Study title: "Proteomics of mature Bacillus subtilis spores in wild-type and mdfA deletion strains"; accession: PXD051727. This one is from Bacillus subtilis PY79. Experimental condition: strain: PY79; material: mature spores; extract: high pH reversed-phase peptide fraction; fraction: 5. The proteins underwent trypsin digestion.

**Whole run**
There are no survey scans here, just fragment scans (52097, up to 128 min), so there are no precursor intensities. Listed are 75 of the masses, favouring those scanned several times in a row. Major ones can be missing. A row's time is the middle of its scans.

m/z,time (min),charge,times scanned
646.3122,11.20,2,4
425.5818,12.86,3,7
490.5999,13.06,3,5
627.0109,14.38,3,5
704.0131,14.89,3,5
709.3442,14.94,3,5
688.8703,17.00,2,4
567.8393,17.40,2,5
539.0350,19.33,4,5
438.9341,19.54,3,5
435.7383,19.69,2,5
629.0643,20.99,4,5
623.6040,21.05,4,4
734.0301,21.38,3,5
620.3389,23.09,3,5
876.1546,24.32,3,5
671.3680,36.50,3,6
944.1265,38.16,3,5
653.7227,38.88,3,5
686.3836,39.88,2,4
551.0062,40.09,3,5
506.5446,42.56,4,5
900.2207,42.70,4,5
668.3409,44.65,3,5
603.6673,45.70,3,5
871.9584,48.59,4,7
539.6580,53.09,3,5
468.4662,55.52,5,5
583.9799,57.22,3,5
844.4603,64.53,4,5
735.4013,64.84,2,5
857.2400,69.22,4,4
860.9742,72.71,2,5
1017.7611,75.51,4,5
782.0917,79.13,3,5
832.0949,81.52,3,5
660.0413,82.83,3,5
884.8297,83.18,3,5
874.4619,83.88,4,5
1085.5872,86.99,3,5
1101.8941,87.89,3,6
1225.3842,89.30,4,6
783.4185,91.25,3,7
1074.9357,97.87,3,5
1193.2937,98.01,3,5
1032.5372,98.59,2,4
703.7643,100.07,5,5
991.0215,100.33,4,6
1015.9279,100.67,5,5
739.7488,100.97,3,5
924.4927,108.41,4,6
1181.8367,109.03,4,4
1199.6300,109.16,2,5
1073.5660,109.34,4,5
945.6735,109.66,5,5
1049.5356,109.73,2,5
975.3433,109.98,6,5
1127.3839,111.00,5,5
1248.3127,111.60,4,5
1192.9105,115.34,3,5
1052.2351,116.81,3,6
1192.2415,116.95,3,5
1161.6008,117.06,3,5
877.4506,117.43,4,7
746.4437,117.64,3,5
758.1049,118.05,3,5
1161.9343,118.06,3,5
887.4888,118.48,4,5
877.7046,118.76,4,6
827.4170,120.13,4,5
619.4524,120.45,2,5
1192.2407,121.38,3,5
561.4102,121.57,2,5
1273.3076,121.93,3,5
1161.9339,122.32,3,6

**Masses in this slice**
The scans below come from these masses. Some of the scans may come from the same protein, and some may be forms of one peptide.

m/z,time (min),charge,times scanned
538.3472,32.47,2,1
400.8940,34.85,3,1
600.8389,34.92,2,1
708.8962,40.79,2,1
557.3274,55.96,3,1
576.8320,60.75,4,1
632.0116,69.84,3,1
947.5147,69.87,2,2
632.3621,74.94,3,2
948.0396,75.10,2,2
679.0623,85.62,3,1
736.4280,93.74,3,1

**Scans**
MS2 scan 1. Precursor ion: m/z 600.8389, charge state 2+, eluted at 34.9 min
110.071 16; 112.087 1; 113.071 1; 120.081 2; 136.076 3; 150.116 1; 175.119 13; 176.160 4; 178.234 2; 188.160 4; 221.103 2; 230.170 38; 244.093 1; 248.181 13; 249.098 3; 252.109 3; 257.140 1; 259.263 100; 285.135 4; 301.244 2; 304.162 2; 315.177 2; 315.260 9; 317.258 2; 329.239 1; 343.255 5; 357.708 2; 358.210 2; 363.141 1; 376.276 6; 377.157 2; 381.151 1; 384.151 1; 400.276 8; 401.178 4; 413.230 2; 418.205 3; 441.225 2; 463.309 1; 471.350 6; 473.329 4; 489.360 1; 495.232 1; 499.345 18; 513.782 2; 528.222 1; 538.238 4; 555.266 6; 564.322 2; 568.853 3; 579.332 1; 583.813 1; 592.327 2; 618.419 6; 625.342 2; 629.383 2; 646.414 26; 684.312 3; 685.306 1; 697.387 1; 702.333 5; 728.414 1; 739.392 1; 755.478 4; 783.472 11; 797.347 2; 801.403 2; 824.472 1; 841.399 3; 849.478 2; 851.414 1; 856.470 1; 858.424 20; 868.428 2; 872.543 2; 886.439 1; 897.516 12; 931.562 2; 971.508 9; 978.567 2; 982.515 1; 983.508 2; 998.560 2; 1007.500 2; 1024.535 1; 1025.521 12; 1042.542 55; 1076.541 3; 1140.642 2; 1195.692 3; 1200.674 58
Ions assigned:
1200.674	precursor
230.170	cleaved tag
646.414	b4
858.424	y7
499.345	b3
110.071	imm. H
175.119	y1
897.516	b6
783.472	b5
315.260	a1
400.276	b2
555.266	y4
471.350	a3
618.419	a4
343.255	b1
702.333	y5
755.478	a5
538.238	y4-NH3
401.178	y3-NH3
418.205	y3
841.399	y7-NH3
801.403	y6
441.225	int. GVFH
304.162	y2
513.782	b7 2+
592.327	precursor-NH3 2+
120.081	imm. F
381.151	int. HNE
528.222	int. FHNE
685.306	y5-NH3
112.087	imm. R-NH3
363.141	int. HNE-H2O
Best hit: [TMT6plex]-IGVFHNER
Conf.: firm, 99%

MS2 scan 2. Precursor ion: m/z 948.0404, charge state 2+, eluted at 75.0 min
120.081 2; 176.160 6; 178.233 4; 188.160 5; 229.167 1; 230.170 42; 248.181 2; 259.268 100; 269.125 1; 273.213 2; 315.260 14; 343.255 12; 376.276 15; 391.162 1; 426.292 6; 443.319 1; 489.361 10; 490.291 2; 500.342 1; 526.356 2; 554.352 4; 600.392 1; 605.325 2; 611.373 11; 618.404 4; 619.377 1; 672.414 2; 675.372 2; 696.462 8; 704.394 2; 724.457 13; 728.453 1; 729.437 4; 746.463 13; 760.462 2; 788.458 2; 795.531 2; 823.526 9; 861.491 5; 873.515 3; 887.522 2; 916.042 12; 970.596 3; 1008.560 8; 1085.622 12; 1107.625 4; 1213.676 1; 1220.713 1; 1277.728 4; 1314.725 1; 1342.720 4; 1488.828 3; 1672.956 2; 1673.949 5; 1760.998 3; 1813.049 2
Ions assigned:
230.170	cleaved tag
376.276	y1
315.260	a1
724.457	b5-CH4SO
746.463	y4
916.042	precursor-CH4SO 2+
343.255	b1
1085.622	b8-CH4SO
611.373	b4-CH4SO
489.361	y2
823.526	b6-CH4SO
1008.560	y6
426.292	b2-CH4SO
861.491	y5
1107.625	y7
1342.720	b10-CH4SO
554.352	b3-CH4SO
1277.728	y9
618.404	y3
729.437	y4-NH3
1488.828	y11-CH4SO
970.596	b7-CH4SO
788.458	b5
675.372	b4
490.291	b2
120.081	imm. F
760.462	a5
887.522	b6
728.453	y4-H2O
1220.713	y8
1213.676	b9-CH4SO
600.392	y3-H2O
391.162	int. FDQ
Best hit: [TMT6plex]-LM[Oxidation]QGLVFDQELK[TMT6plex]
Conf.: firm, 99%

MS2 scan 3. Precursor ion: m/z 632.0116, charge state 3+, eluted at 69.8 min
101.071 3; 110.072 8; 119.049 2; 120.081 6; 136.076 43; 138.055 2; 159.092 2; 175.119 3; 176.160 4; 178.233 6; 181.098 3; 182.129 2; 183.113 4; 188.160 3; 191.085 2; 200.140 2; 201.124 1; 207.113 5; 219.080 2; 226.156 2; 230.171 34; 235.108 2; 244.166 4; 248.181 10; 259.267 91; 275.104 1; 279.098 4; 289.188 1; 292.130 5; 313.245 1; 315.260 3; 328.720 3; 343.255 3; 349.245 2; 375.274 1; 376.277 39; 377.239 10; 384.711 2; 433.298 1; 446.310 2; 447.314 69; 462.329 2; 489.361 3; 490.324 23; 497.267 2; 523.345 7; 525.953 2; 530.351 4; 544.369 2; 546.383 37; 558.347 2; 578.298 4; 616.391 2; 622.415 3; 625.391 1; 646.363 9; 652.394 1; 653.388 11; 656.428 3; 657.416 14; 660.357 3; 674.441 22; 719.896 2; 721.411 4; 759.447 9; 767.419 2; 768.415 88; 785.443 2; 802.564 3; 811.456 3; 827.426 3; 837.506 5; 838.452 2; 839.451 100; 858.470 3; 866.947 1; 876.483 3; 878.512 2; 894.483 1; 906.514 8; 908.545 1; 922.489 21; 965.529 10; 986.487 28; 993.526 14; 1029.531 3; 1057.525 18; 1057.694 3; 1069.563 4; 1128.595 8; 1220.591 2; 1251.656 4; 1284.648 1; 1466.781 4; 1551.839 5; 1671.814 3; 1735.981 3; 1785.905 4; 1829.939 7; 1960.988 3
Ions assigned:
839.451	b5
768.415	b4
447.314	y2
136.076	imm. Y
376.277	y1
546.383	y3
230.171	cleaved tag
986.487	b6
490.324	b2
674.441	y4
922.489	b6-CH4SO
1057.525	b7
657.416	y4-NH3
993.526	b7-CH4SO
653.388	b3
377.239	b1
120.081	imm. F
207.113	int. AY-CO
292.130	int. YQ
837.506	y5
279.098	int. YD
101.071	imm. Q
656.428	y4-H2O
811.456	a5
1029.531	a7
349.245	a1
462.329	a2
219.080	int. AM[Oxidation]
191.085	int. AM[Oxidation]-CO
235.108	int. AY
1220.591	b8
908.545	y6
1284.648	b9-CH4SO
625.391	a3
Best hit: [TMT6plex]-FIYDAM[Oxidation]AYQVAK[TMT6plex]
Conf.: firm, 99%

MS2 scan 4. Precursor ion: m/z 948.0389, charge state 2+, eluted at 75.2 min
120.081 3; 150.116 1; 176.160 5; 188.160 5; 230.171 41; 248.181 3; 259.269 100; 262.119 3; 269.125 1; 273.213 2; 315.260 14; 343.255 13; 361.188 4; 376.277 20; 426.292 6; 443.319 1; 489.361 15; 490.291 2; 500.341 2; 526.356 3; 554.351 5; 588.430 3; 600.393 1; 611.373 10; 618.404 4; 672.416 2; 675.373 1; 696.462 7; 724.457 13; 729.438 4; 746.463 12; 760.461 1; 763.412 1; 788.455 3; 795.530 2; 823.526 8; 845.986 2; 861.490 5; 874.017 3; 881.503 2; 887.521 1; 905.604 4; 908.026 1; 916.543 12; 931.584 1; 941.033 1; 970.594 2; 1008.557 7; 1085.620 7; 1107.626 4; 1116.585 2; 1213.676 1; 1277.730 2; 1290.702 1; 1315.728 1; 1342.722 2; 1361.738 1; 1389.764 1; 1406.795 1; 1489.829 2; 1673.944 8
Same precursor as scan 2 and at about the same time. Shared peaks include scan 2's y1, y2, y3, y4, y5, y6, y7 and y9.
Ions assigned:
230.171	cleaved tag
376.277	y1
489.361	y2
315.260	a1
343.255	b1
724.457	b5-CH4SO
746.463	y4
611.373	b4-CH4SO
823.526	b6-CH4SO
1085.620	b8-CH4SO
1008.557	y6
426.292	b2-CH4SO
861.490	y5
554.351	b3-CH4SO
729.438	y4-NH3
618.404	y3
1107.626	y7
788.455	b5
120.081	imm. F
1277.730	y9
970.594	b7-CH4SO
490.291	b2
1342.722	b10-CH4SO
1213.676	b9-CH4SO
675.373	b4
760.461	a5
887.521	b6
600.393	y3-H2O
Best hit: [TMT6plex]-LM[Oxidation]QGLVFDQELK[TMT6plex]
Conf.: firm, 99%

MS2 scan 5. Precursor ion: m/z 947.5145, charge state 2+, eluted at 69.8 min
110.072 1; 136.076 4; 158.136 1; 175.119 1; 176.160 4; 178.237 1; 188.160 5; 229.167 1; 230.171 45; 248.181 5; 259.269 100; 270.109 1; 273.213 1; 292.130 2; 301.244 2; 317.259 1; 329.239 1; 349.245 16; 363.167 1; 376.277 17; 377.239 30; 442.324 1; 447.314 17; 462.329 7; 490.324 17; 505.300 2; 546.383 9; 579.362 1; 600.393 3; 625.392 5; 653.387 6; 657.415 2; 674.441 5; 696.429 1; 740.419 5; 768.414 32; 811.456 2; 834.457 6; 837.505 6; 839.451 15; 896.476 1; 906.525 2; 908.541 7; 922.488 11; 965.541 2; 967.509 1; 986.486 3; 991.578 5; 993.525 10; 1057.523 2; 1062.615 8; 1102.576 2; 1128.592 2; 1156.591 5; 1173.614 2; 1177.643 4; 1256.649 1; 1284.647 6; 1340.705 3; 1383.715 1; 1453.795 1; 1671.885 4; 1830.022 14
The same neutral mass as scan 3, at another charge and at about the same time. Recurring here: scan 3's b6, b7, y1, y2, y3, y4, y5 and y6.
Ions assigned:
230.171	cleaved tag
768.414	b4
377.239	b1
490.324	b2
447.314	y2
376.277	y1
349.245	a1
839.451	b5
922.488	b6-CH4SO
993.525	b7-CH4SO
546.383	y3
1062.615	y8-CH4SO
462.329	a2
908.541	y6
653.387	b3
1284.647	b9-CH4SO
837.505	y5
1156.591	b8-CH4SO
674.441	y4
625.392	a3
740.419	a4
991.578	y7-CH4SO
136.076	imm. Y
1177.643	y9-CH4SO
986.486	b6
1340.705	y10-CH4SO
657.415	y4-NH3
1057.523	b7
811.456	a5
292.130	int. YQ
1453.795	y11-CH4SO
1383.715	b10-CH4SO
363.167	int. AYQ
Best hit: [TMT6plex]-FIYDAM[Oxidation]AYQVAK[TMT6plex]
Conf.: firm, 99%

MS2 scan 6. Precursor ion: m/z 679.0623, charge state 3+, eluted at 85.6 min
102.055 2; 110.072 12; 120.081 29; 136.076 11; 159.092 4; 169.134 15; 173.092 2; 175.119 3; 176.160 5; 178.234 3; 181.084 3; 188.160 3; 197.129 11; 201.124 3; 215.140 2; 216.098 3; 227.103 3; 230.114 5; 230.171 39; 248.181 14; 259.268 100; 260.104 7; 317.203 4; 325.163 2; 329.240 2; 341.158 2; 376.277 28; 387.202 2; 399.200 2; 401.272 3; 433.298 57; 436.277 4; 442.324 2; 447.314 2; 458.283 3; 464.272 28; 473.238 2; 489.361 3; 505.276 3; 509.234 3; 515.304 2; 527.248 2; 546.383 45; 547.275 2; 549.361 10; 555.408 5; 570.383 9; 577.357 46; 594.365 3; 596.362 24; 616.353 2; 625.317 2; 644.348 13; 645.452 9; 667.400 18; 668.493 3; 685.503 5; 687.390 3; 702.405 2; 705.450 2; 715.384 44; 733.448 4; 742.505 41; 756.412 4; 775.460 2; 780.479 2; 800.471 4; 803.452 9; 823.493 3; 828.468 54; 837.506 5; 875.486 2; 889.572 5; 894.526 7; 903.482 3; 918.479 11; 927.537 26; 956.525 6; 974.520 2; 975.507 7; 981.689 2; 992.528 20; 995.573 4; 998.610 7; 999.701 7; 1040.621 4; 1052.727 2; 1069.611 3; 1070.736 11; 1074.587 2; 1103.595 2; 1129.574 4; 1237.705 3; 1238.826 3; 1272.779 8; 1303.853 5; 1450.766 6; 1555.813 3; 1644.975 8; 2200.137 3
Ions assigned:
433.298	y2
828.468	b6
715.384	b5
230.171	cleaved tag
376.277	y1
927.537	b7
596.362	y3
667.400	y4
644.348	b4
136.076	imm. Y
894.526	y7
837.506	y6
800.471	a6
995.573	y8
1040.621	b8
687.390	a5
1237.705	b11-H2O
216.098	int. TGG
616.353	a4
780.479	y5
102.055	imm. E
515.304	b3
Best hit: [TMT6plex]-GEVEAIVLTGGLAYGK[TMT6plex]
Conf.: good, 90%

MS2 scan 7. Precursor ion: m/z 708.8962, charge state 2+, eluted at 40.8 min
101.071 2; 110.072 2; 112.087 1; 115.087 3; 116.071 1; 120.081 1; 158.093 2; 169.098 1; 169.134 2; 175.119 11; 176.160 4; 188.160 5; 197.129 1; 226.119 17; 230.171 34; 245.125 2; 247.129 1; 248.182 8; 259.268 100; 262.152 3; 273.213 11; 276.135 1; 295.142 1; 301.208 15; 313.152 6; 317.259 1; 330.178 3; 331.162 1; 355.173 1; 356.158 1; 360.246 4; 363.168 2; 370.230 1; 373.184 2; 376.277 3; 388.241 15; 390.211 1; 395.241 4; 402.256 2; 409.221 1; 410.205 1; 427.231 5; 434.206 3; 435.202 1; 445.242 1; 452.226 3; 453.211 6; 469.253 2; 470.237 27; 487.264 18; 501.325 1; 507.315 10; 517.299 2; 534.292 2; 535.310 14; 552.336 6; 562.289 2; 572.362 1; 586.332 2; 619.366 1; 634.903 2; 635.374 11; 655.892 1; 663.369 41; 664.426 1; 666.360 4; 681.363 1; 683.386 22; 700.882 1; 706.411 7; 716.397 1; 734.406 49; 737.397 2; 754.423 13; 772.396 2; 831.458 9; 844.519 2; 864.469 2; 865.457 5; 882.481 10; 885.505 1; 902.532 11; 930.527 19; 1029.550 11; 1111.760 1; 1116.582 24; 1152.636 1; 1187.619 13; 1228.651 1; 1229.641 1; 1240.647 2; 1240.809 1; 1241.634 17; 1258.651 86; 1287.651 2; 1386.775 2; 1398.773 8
Ions assigned:
734.406	b5
663.369	b4
230.171	cleaved tag
470.237	y4-NH3
1116.582	y10
683.386	y6
930.527	b7
487.264	y4
226.119	int. PQ
301.208	b1
388.241	b2
535.310	b3
754.423	y7
902.532	a7
273.213	a1
1029.550	y9
175.119	y1
635.374	a4
882.481	y8
507.315	a3
831.458	b6
706.411	a5
313.152	int. PQS
865.457	y8-NH3
360.246	a2
666.360	y6-NH3
262.152	y2
434.206	int. SFQA
158.093	y1-NH3
737.397	y7-NH3
245.125	y2-NH3
373.184	y3-NH3
169.134	int. PV-CO
517.299	b3-H2O
363.168	int. SFQ
864.469	y8-H2O
101.071	imm. Q
469.253	y4-H2O
586.332	y5
370.230	b2-H2O
120.081	imm. F
112.087	imm. R-NH3
295.142	int. PQS-H2O
276.135	int. FQ
390.211	y3
197.129	int. PV
716.397	b5-H2O
169.098	int. AP
Best hit: [TMT6plex]-ASFQAPVPQSR
Conf.: firm, 99%

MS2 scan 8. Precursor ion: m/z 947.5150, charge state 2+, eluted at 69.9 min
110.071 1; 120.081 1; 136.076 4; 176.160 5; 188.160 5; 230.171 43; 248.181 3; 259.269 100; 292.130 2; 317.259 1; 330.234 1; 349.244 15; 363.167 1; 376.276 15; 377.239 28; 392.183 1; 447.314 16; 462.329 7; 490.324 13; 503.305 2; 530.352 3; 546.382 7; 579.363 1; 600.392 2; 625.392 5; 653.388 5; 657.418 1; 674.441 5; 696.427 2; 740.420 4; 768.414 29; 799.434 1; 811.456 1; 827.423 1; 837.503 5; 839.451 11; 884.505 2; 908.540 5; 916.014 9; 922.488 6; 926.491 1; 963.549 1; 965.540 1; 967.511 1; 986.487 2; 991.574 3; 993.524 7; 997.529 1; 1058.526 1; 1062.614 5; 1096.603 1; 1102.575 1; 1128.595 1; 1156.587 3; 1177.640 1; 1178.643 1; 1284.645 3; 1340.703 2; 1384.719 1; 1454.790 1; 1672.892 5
Same precursor as scan 5 and at about the same time. The peaks in common include that scan's b5, b6, y1, y2, y3, y4, y5 and y6.
Ions assigned:
230.171	cleaved tag
768.414	b4
377.239	b1
447.314	y2
376.276	y1
349.244	a1
490.324	b2
839.451	b5
462.329	a2
993.524	b7-CH4SO
546.382	y3
922.488	b6-CH4SO
653.388	b3
837.503	y5
1062.614	y8-CH4SO
674.441	y4
625.392	a3
908.540	y6
740.420	a4
136.076	imm. Y
1284.645	b9-CH4SO
1156.587	b8-CH4SO
991.574	y7-CH4SO
1340.703	y10-CH4SO
292.130	int. YQ
986.487	b6
657.418	y4-NH3
1178.643	y9-CH4SO iso1
1177.640	y9-CH4SO
392.183	int. IYD
811.456	a5
363.167	int. AYQ
120.081	imm. F
Best hit: [TMT6plex]-FIYDAM[Oxidation]AYQVAK[TMT6plex]
Conf.: firm, 99%

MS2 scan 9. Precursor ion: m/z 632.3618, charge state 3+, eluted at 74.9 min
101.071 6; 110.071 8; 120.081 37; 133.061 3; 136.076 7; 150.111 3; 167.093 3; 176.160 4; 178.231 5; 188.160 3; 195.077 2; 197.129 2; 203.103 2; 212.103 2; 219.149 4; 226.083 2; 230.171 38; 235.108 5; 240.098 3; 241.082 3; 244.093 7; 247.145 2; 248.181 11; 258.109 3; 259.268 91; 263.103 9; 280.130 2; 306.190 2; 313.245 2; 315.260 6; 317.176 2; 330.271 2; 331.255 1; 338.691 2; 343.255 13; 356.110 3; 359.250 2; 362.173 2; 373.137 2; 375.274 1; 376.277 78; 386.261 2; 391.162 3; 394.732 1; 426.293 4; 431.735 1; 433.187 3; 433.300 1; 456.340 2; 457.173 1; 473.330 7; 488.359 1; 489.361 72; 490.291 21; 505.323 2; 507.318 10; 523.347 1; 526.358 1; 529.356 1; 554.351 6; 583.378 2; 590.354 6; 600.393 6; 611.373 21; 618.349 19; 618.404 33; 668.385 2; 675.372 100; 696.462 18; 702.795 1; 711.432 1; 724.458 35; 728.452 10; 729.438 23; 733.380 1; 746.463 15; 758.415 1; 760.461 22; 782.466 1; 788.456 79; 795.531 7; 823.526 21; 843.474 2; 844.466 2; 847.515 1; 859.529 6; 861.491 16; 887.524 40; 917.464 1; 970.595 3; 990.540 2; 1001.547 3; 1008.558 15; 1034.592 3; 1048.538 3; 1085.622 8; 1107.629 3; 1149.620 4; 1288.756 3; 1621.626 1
Same neutral mass as scan 4, at another charge and at about the same time. Shared peaks include scan 4's b6, y1, y2, y3, y4, y5, y6 and y7.
Ions assigned:
675.372	b4
788.456	b5
376.277	y1
489.361	y2
887.524	b6
230.171	cleaved tag
120.081	imm. F
724.458	b5-CH4SO
618.404	y3
729.438	y4-NH3
760.461	a5
490.291	b2
823.526	b6-CH4SO
611.373	b4-CH4SO
618.349	b3
861.491	y5
746.463	y4
1008.558	y6
343.255	b1
728.452	y4-H2O
263.103	int. FD
1085.622	b8-CH4SO
244.093	int. DQ
554.351	b3-CH4SO
859.529	a6
600.393	y3-H2O
101.071	imm. Q
315.260	a1
590.354	a3
235.108	int. FD-CO
1149.620	b8
219.149	int. VF-CO
426.293	b2-CH4SO
1107.629	y7
1034.592	b7
970.595	b7-CH4SO
258.109	int. QE
391.162	int. FDQ
240.098	int. QE-H2O
373.137	int. DQE
247.145	int. VF
362.173	int. VFD
844.466	y5-NH3
990.540	y6-H2O
359.250	y1-NH3
843.474	y5-H2O
Best hit: [TMT6plex]-LM[Oxidation]QGLVFDQELK[TMT6plex]
Conf.: firm, 99%

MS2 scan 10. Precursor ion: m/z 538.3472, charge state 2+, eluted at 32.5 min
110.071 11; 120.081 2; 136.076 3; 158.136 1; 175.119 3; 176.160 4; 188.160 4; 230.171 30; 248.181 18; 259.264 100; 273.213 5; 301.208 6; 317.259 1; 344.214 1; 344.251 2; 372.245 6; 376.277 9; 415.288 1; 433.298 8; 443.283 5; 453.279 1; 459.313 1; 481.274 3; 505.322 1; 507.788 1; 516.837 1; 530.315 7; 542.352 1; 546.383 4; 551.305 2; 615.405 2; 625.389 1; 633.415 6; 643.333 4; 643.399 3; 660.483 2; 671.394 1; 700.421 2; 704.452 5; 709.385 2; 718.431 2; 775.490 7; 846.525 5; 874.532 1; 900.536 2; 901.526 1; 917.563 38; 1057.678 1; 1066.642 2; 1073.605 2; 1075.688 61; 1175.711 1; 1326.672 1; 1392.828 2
Ions assigned:
1075.688	precursor
230.171	cleaved tag
376.277	y1
433.298	y2
775.490	y6
530.315	b4
372.245	b2
301.208	b1
633.415	y4
443.283	b3
273.213	a1
704.452	y5
546.383	y3
643.399	b5
700.421	b6
344.251	a2
615.405	y4-H2O
344.214	y5-NH3 2+
415.288	a3
625.389	b5-H2O
Best hit: [TMT6plex]-AAASLGK[TMT6plex]
Conf.: firm, 99%

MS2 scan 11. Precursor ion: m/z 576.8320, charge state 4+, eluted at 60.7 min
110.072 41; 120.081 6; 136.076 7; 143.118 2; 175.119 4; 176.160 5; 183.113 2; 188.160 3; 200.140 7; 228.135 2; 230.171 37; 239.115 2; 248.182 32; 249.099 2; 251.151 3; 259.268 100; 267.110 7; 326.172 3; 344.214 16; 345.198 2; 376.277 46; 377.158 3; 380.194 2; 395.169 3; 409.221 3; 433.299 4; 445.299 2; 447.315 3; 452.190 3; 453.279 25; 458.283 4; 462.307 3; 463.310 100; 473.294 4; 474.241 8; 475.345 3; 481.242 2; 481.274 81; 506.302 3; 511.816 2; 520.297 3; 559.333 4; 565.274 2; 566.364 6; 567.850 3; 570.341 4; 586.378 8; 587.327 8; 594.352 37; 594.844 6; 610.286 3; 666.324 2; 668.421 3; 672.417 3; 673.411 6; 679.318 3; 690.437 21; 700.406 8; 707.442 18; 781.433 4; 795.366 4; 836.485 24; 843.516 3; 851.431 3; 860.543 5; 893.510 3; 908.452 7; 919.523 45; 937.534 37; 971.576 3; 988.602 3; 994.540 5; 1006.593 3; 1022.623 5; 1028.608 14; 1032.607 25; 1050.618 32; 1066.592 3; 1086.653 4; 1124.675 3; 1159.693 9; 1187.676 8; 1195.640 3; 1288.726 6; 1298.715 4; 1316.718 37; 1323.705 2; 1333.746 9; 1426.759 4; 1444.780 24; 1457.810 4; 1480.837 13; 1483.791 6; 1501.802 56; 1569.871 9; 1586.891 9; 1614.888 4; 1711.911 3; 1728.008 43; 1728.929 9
Ions assigned:
463.310	y2
481.274	b2
1501.802	b11
376.277	y1
919.523	b6-H2O
110.072	imm. H
230.171	cleaved tag
937.534	b6
1316.718	b9
1050.618	b7
453.279	a2
1032.607	b7-H2O
1444.780	b10
836.485	b5
690.437	y4
707.442	b4
344.214	b1
1728.929	b13
1586.891	a12
1187.676	b8
267.110	int. HE
200.140	int. IN-CO
1483.791	b11-H2O
673.411	y4-NH3
1288.726	a9
566.364	a3
860.543	y6
1022.623	a7
1614.888	b12
1298.715	b9-H2O
1426.759	b10-H2O
1711.911	b13-NH3
971.576	y7-NH3
452.190	int. HEQG
395.169	int. HEQ
988.602	y7
251.151	int. HI
843.516	y6-NH3
377.158	int. HEQ-H2O
481.242	int. ETLH
249.099	int. HE-H2O
445.299	y2-H2O
228.135	int. IN
239.115	int. HE-CO
380.194	int. LHE
Best hit: [TMT6plex]-NHILETLHEQGINISK[TMT6plex]
Conf.: firm, 99%

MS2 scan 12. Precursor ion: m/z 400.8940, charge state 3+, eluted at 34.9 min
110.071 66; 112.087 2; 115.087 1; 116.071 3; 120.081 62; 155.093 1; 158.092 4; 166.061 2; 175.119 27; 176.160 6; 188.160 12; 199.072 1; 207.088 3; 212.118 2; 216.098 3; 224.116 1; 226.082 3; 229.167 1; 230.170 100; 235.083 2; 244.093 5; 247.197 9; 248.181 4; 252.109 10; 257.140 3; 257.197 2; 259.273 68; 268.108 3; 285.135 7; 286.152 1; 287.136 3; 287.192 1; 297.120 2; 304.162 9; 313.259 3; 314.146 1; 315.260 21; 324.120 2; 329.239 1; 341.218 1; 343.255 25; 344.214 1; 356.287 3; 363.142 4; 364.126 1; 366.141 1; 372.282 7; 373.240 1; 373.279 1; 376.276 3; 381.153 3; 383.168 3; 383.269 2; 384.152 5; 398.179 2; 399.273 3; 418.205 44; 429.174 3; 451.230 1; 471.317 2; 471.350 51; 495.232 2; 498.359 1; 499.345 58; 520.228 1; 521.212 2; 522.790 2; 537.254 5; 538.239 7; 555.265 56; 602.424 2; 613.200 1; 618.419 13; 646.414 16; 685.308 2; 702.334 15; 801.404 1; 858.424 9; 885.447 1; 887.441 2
Same neutral mass as scan 1, at another charge and at about the same time. Shared peaks include scan 1's b4, y1, y2, y3, y4, y5, y6 and y7.
Ions assigned:
230.170	cleaved tag
110.071	imm. H
120.081	imm. F
499.345	b3
555.265	y4
471.350	a3
418.205	y3
175.119	y1
343.255	b1
315.260	a1
646.414	b4
702.334	y5
618.419	a4
252.109	int. HN
304.162	y2
858.424	y7
538.239	y4-NH3
285.135	int. FH
372.282	a2
537.254	y4-H2O
244.093	int. NE
158.092	y1-NH3
363.142	int. HNE-H2O
381.153	int. HNE
216.098	int. NE-CO
257.140	int. FH-CO
287.136	y2-NH3
226.082	int. NE-H2O
112.087	imm. R-NH3
685.308	y5-NH3
286.152	y2-H2O
224.116	int. HN-CO
801.404	y6
Best hit: [TMT6plex]-IGVFHNER
Conf.: firm, 99%

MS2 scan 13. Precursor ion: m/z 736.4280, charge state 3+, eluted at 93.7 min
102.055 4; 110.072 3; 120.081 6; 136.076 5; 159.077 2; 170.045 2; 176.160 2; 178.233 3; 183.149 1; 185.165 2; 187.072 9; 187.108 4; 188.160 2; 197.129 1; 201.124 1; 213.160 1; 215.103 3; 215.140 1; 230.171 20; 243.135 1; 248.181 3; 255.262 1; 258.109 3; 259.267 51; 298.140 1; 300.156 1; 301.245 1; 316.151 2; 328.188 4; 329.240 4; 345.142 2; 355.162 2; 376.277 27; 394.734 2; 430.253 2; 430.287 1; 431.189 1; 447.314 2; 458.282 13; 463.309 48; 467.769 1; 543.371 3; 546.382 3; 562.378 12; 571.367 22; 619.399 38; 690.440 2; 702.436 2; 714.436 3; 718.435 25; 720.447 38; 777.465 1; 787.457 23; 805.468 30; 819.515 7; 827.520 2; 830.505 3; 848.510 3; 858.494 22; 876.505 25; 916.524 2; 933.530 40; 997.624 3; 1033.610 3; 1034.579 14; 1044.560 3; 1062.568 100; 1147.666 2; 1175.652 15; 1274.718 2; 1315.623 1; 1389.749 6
Ions assigned:
933.530	y7
376.277	y1
876.505	y6
858.494	y6-H2O
230.171	cleaved tag
136.076	imm. Y
997.624	b9
546.382	y3
714.436	b6
827.520	b7
Best hit: [TMT6plex]-LVGTGGLLGYLGTNDAVK[TMT6plex] selected as M+1
Conf.: speculative, 35%

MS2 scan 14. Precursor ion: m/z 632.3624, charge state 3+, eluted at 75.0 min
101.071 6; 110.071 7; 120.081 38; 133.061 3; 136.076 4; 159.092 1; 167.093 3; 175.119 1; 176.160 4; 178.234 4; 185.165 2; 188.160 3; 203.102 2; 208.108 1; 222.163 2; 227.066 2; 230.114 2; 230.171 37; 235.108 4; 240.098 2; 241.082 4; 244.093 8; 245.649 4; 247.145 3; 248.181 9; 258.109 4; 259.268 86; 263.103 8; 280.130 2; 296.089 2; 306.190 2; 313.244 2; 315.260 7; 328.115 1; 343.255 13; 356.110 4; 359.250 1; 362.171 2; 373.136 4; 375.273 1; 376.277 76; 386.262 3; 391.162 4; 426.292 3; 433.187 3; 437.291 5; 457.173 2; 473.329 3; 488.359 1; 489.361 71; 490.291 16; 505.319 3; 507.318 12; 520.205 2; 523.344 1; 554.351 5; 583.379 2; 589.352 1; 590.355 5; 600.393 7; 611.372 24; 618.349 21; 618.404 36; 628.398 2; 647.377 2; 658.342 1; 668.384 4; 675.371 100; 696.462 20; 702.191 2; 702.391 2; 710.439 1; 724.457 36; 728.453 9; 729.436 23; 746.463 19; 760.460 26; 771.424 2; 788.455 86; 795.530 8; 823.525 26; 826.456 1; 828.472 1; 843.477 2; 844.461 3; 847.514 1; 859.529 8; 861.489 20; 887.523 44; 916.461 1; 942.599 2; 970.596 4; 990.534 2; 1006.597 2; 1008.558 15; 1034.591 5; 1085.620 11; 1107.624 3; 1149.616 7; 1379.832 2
The same neutral mass as scan 2, in a different charge state and at about the same time. Shared peaks include scan 2's b6, y1, y2, y3, y4, y5, y6 and y7.
Ions assigned:
675.371	b4
788.455	b5
376.277	y1
489.361	y2
887.523	b6
120.081	imm. F
230.171	cleaved tag
724.457	b5-CH4SO
618.404	y3
760.460	a5
823.525	b6-CH4SO
611.372	b4-CH4SO
729.436	y4-NH3
618.349	b3
861.489	y5
746.463	y4
490.291	b2
1008.558	y6
343.255	b1
1085.620	b8-CH4SO
728.453	y4-H2O
244.093	int. DQ
263.103	int. FD
859.529	a6
600.393	y3-H2O
315.260	a1
1149.616	b8
101.071	imm. Q
1034.591	b7
590.355	a3
554.351	b3-CH4SO
235.108	int. FD-CO
970.596	b7-CH4SO
373.136	int. DQE
258.109	int. QE
391.162	int. FDQ
1107.624	y7
426.292	b2-CH4SO
247.145	int. VF
844.461	y5-NH3
240.098	int. QE-H2O
1006.597	a7
647.377	a4
362.171	int. VFD
520.205	int. FDQE
843.477	y5-H2O
230.114	int. QE-CO
771.424	b5-NH3
658.342	b4-NH3
359.250	y1-NH3
Best hit: [TMT6plex]-LM[Oxidation]QGLVFDQELK[TMT6plex]
Conf.: firm, 99%

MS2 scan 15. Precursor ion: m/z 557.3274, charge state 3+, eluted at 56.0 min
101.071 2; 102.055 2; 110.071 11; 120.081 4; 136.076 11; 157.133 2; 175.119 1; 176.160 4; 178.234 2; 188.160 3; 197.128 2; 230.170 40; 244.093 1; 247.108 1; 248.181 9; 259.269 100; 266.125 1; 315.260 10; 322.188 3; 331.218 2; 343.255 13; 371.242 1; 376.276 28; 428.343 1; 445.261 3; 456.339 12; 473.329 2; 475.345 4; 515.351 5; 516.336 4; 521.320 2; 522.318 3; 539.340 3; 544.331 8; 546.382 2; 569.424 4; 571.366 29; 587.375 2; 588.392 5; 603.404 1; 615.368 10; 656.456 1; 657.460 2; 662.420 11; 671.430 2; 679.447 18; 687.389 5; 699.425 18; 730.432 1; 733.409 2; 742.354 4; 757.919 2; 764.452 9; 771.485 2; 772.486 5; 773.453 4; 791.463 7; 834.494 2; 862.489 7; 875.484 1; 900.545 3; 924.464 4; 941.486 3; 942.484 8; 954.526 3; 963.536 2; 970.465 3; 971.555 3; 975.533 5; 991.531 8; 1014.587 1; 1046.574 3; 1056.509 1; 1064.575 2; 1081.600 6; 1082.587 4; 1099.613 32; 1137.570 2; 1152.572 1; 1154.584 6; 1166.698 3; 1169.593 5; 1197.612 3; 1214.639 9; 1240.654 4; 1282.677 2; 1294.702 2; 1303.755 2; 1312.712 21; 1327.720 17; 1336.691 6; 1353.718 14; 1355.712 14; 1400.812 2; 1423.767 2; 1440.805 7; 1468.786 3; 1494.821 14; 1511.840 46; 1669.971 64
Ions assigned:
1669.971	precursor
230.170	cleaved tag
1099.613	y6
571.366	b3
376.276	y1
679.447	y3
699.425	b4
1327.720	y8
343.255	b1
456.339	b2
136.076	imm. Y
662.420	y3-NH3
315.260	a1
1214.639	y7
991.531	b6
791.463	y4-NH3
862.489	b5
1081.600	y6-H2O
515.351	y2-NH3
120.081	imm. F
1082.587	y6-NH3
971.555	y5
954.526	y5-NH3
1197.612	y7-NH3
963.536	a6
671.430	a4
1294.702	b8
101.071	imm. Q
834.494	a5
102.055	imm. E
428.343	a2
Best hit: [TMT6plex]-IIDQYEFRK[TMT6plex]
Conf.: firm, 99%

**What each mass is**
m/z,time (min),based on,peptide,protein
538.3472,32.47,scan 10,[TMT6plex]-AAASLGK[TMT6plex],buk
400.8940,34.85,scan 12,[TMT6plex]-IGVFHNER,buk
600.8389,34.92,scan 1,[TMT6plex]-IGVFHNER,buk
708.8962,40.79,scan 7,[TMT6plex]-ASFQAPVPQSR,yraG
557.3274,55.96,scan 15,[TMT6plex]-IIDQYEFRK[TMT6plex],buk
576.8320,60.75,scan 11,[TMT6plex]-NHILETLHEQGINISK[TMT6plex],buk
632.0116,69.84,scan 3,[TMT6plex]-FIYDAM[Oxidation]AYQVAK[TMT6plex],buk
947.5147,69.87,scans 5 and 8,[TMT6plex]-FIYDAM[Oxidation]AYQVAK[TMT6plex],buk
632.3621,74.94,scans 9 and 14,[TMT6plex]-LM[Oxidation]QGLVFDQELK[TMT6plex],yraG
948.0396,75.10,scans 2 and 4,[TMT6plex]-LM[Oxidation]QGLVFDQELK[TMT6plex],yraG
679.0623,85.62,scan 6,[TMT6plex]-GEVEAIVLTGGLAYGK[TMT6plex],buk
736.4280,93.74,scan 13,[TMT6plex]-LVGTGGLLGYLGTNDAVK[TMT6plex] selected as M+1 (only a guess),"buk, if the peptide is right"

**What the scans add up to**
- Scans 1, 3, 5, 6, 8, 10, 11, 12 and 15: 6 peptides of Probable butyrate kinase (buk, P54532). These scans cover residues 22-29, 49-73, 171-177, 278-289 and 300-315 of its 363 residues. Scan 13 may belong here too.
- Scans 2, 4, 7, 9 and 14: 2 peptides of Spore coat protein F-like protein YraG (yraG, O07919). These scans cover residues 30-41 and 65-75 of its 81 residues.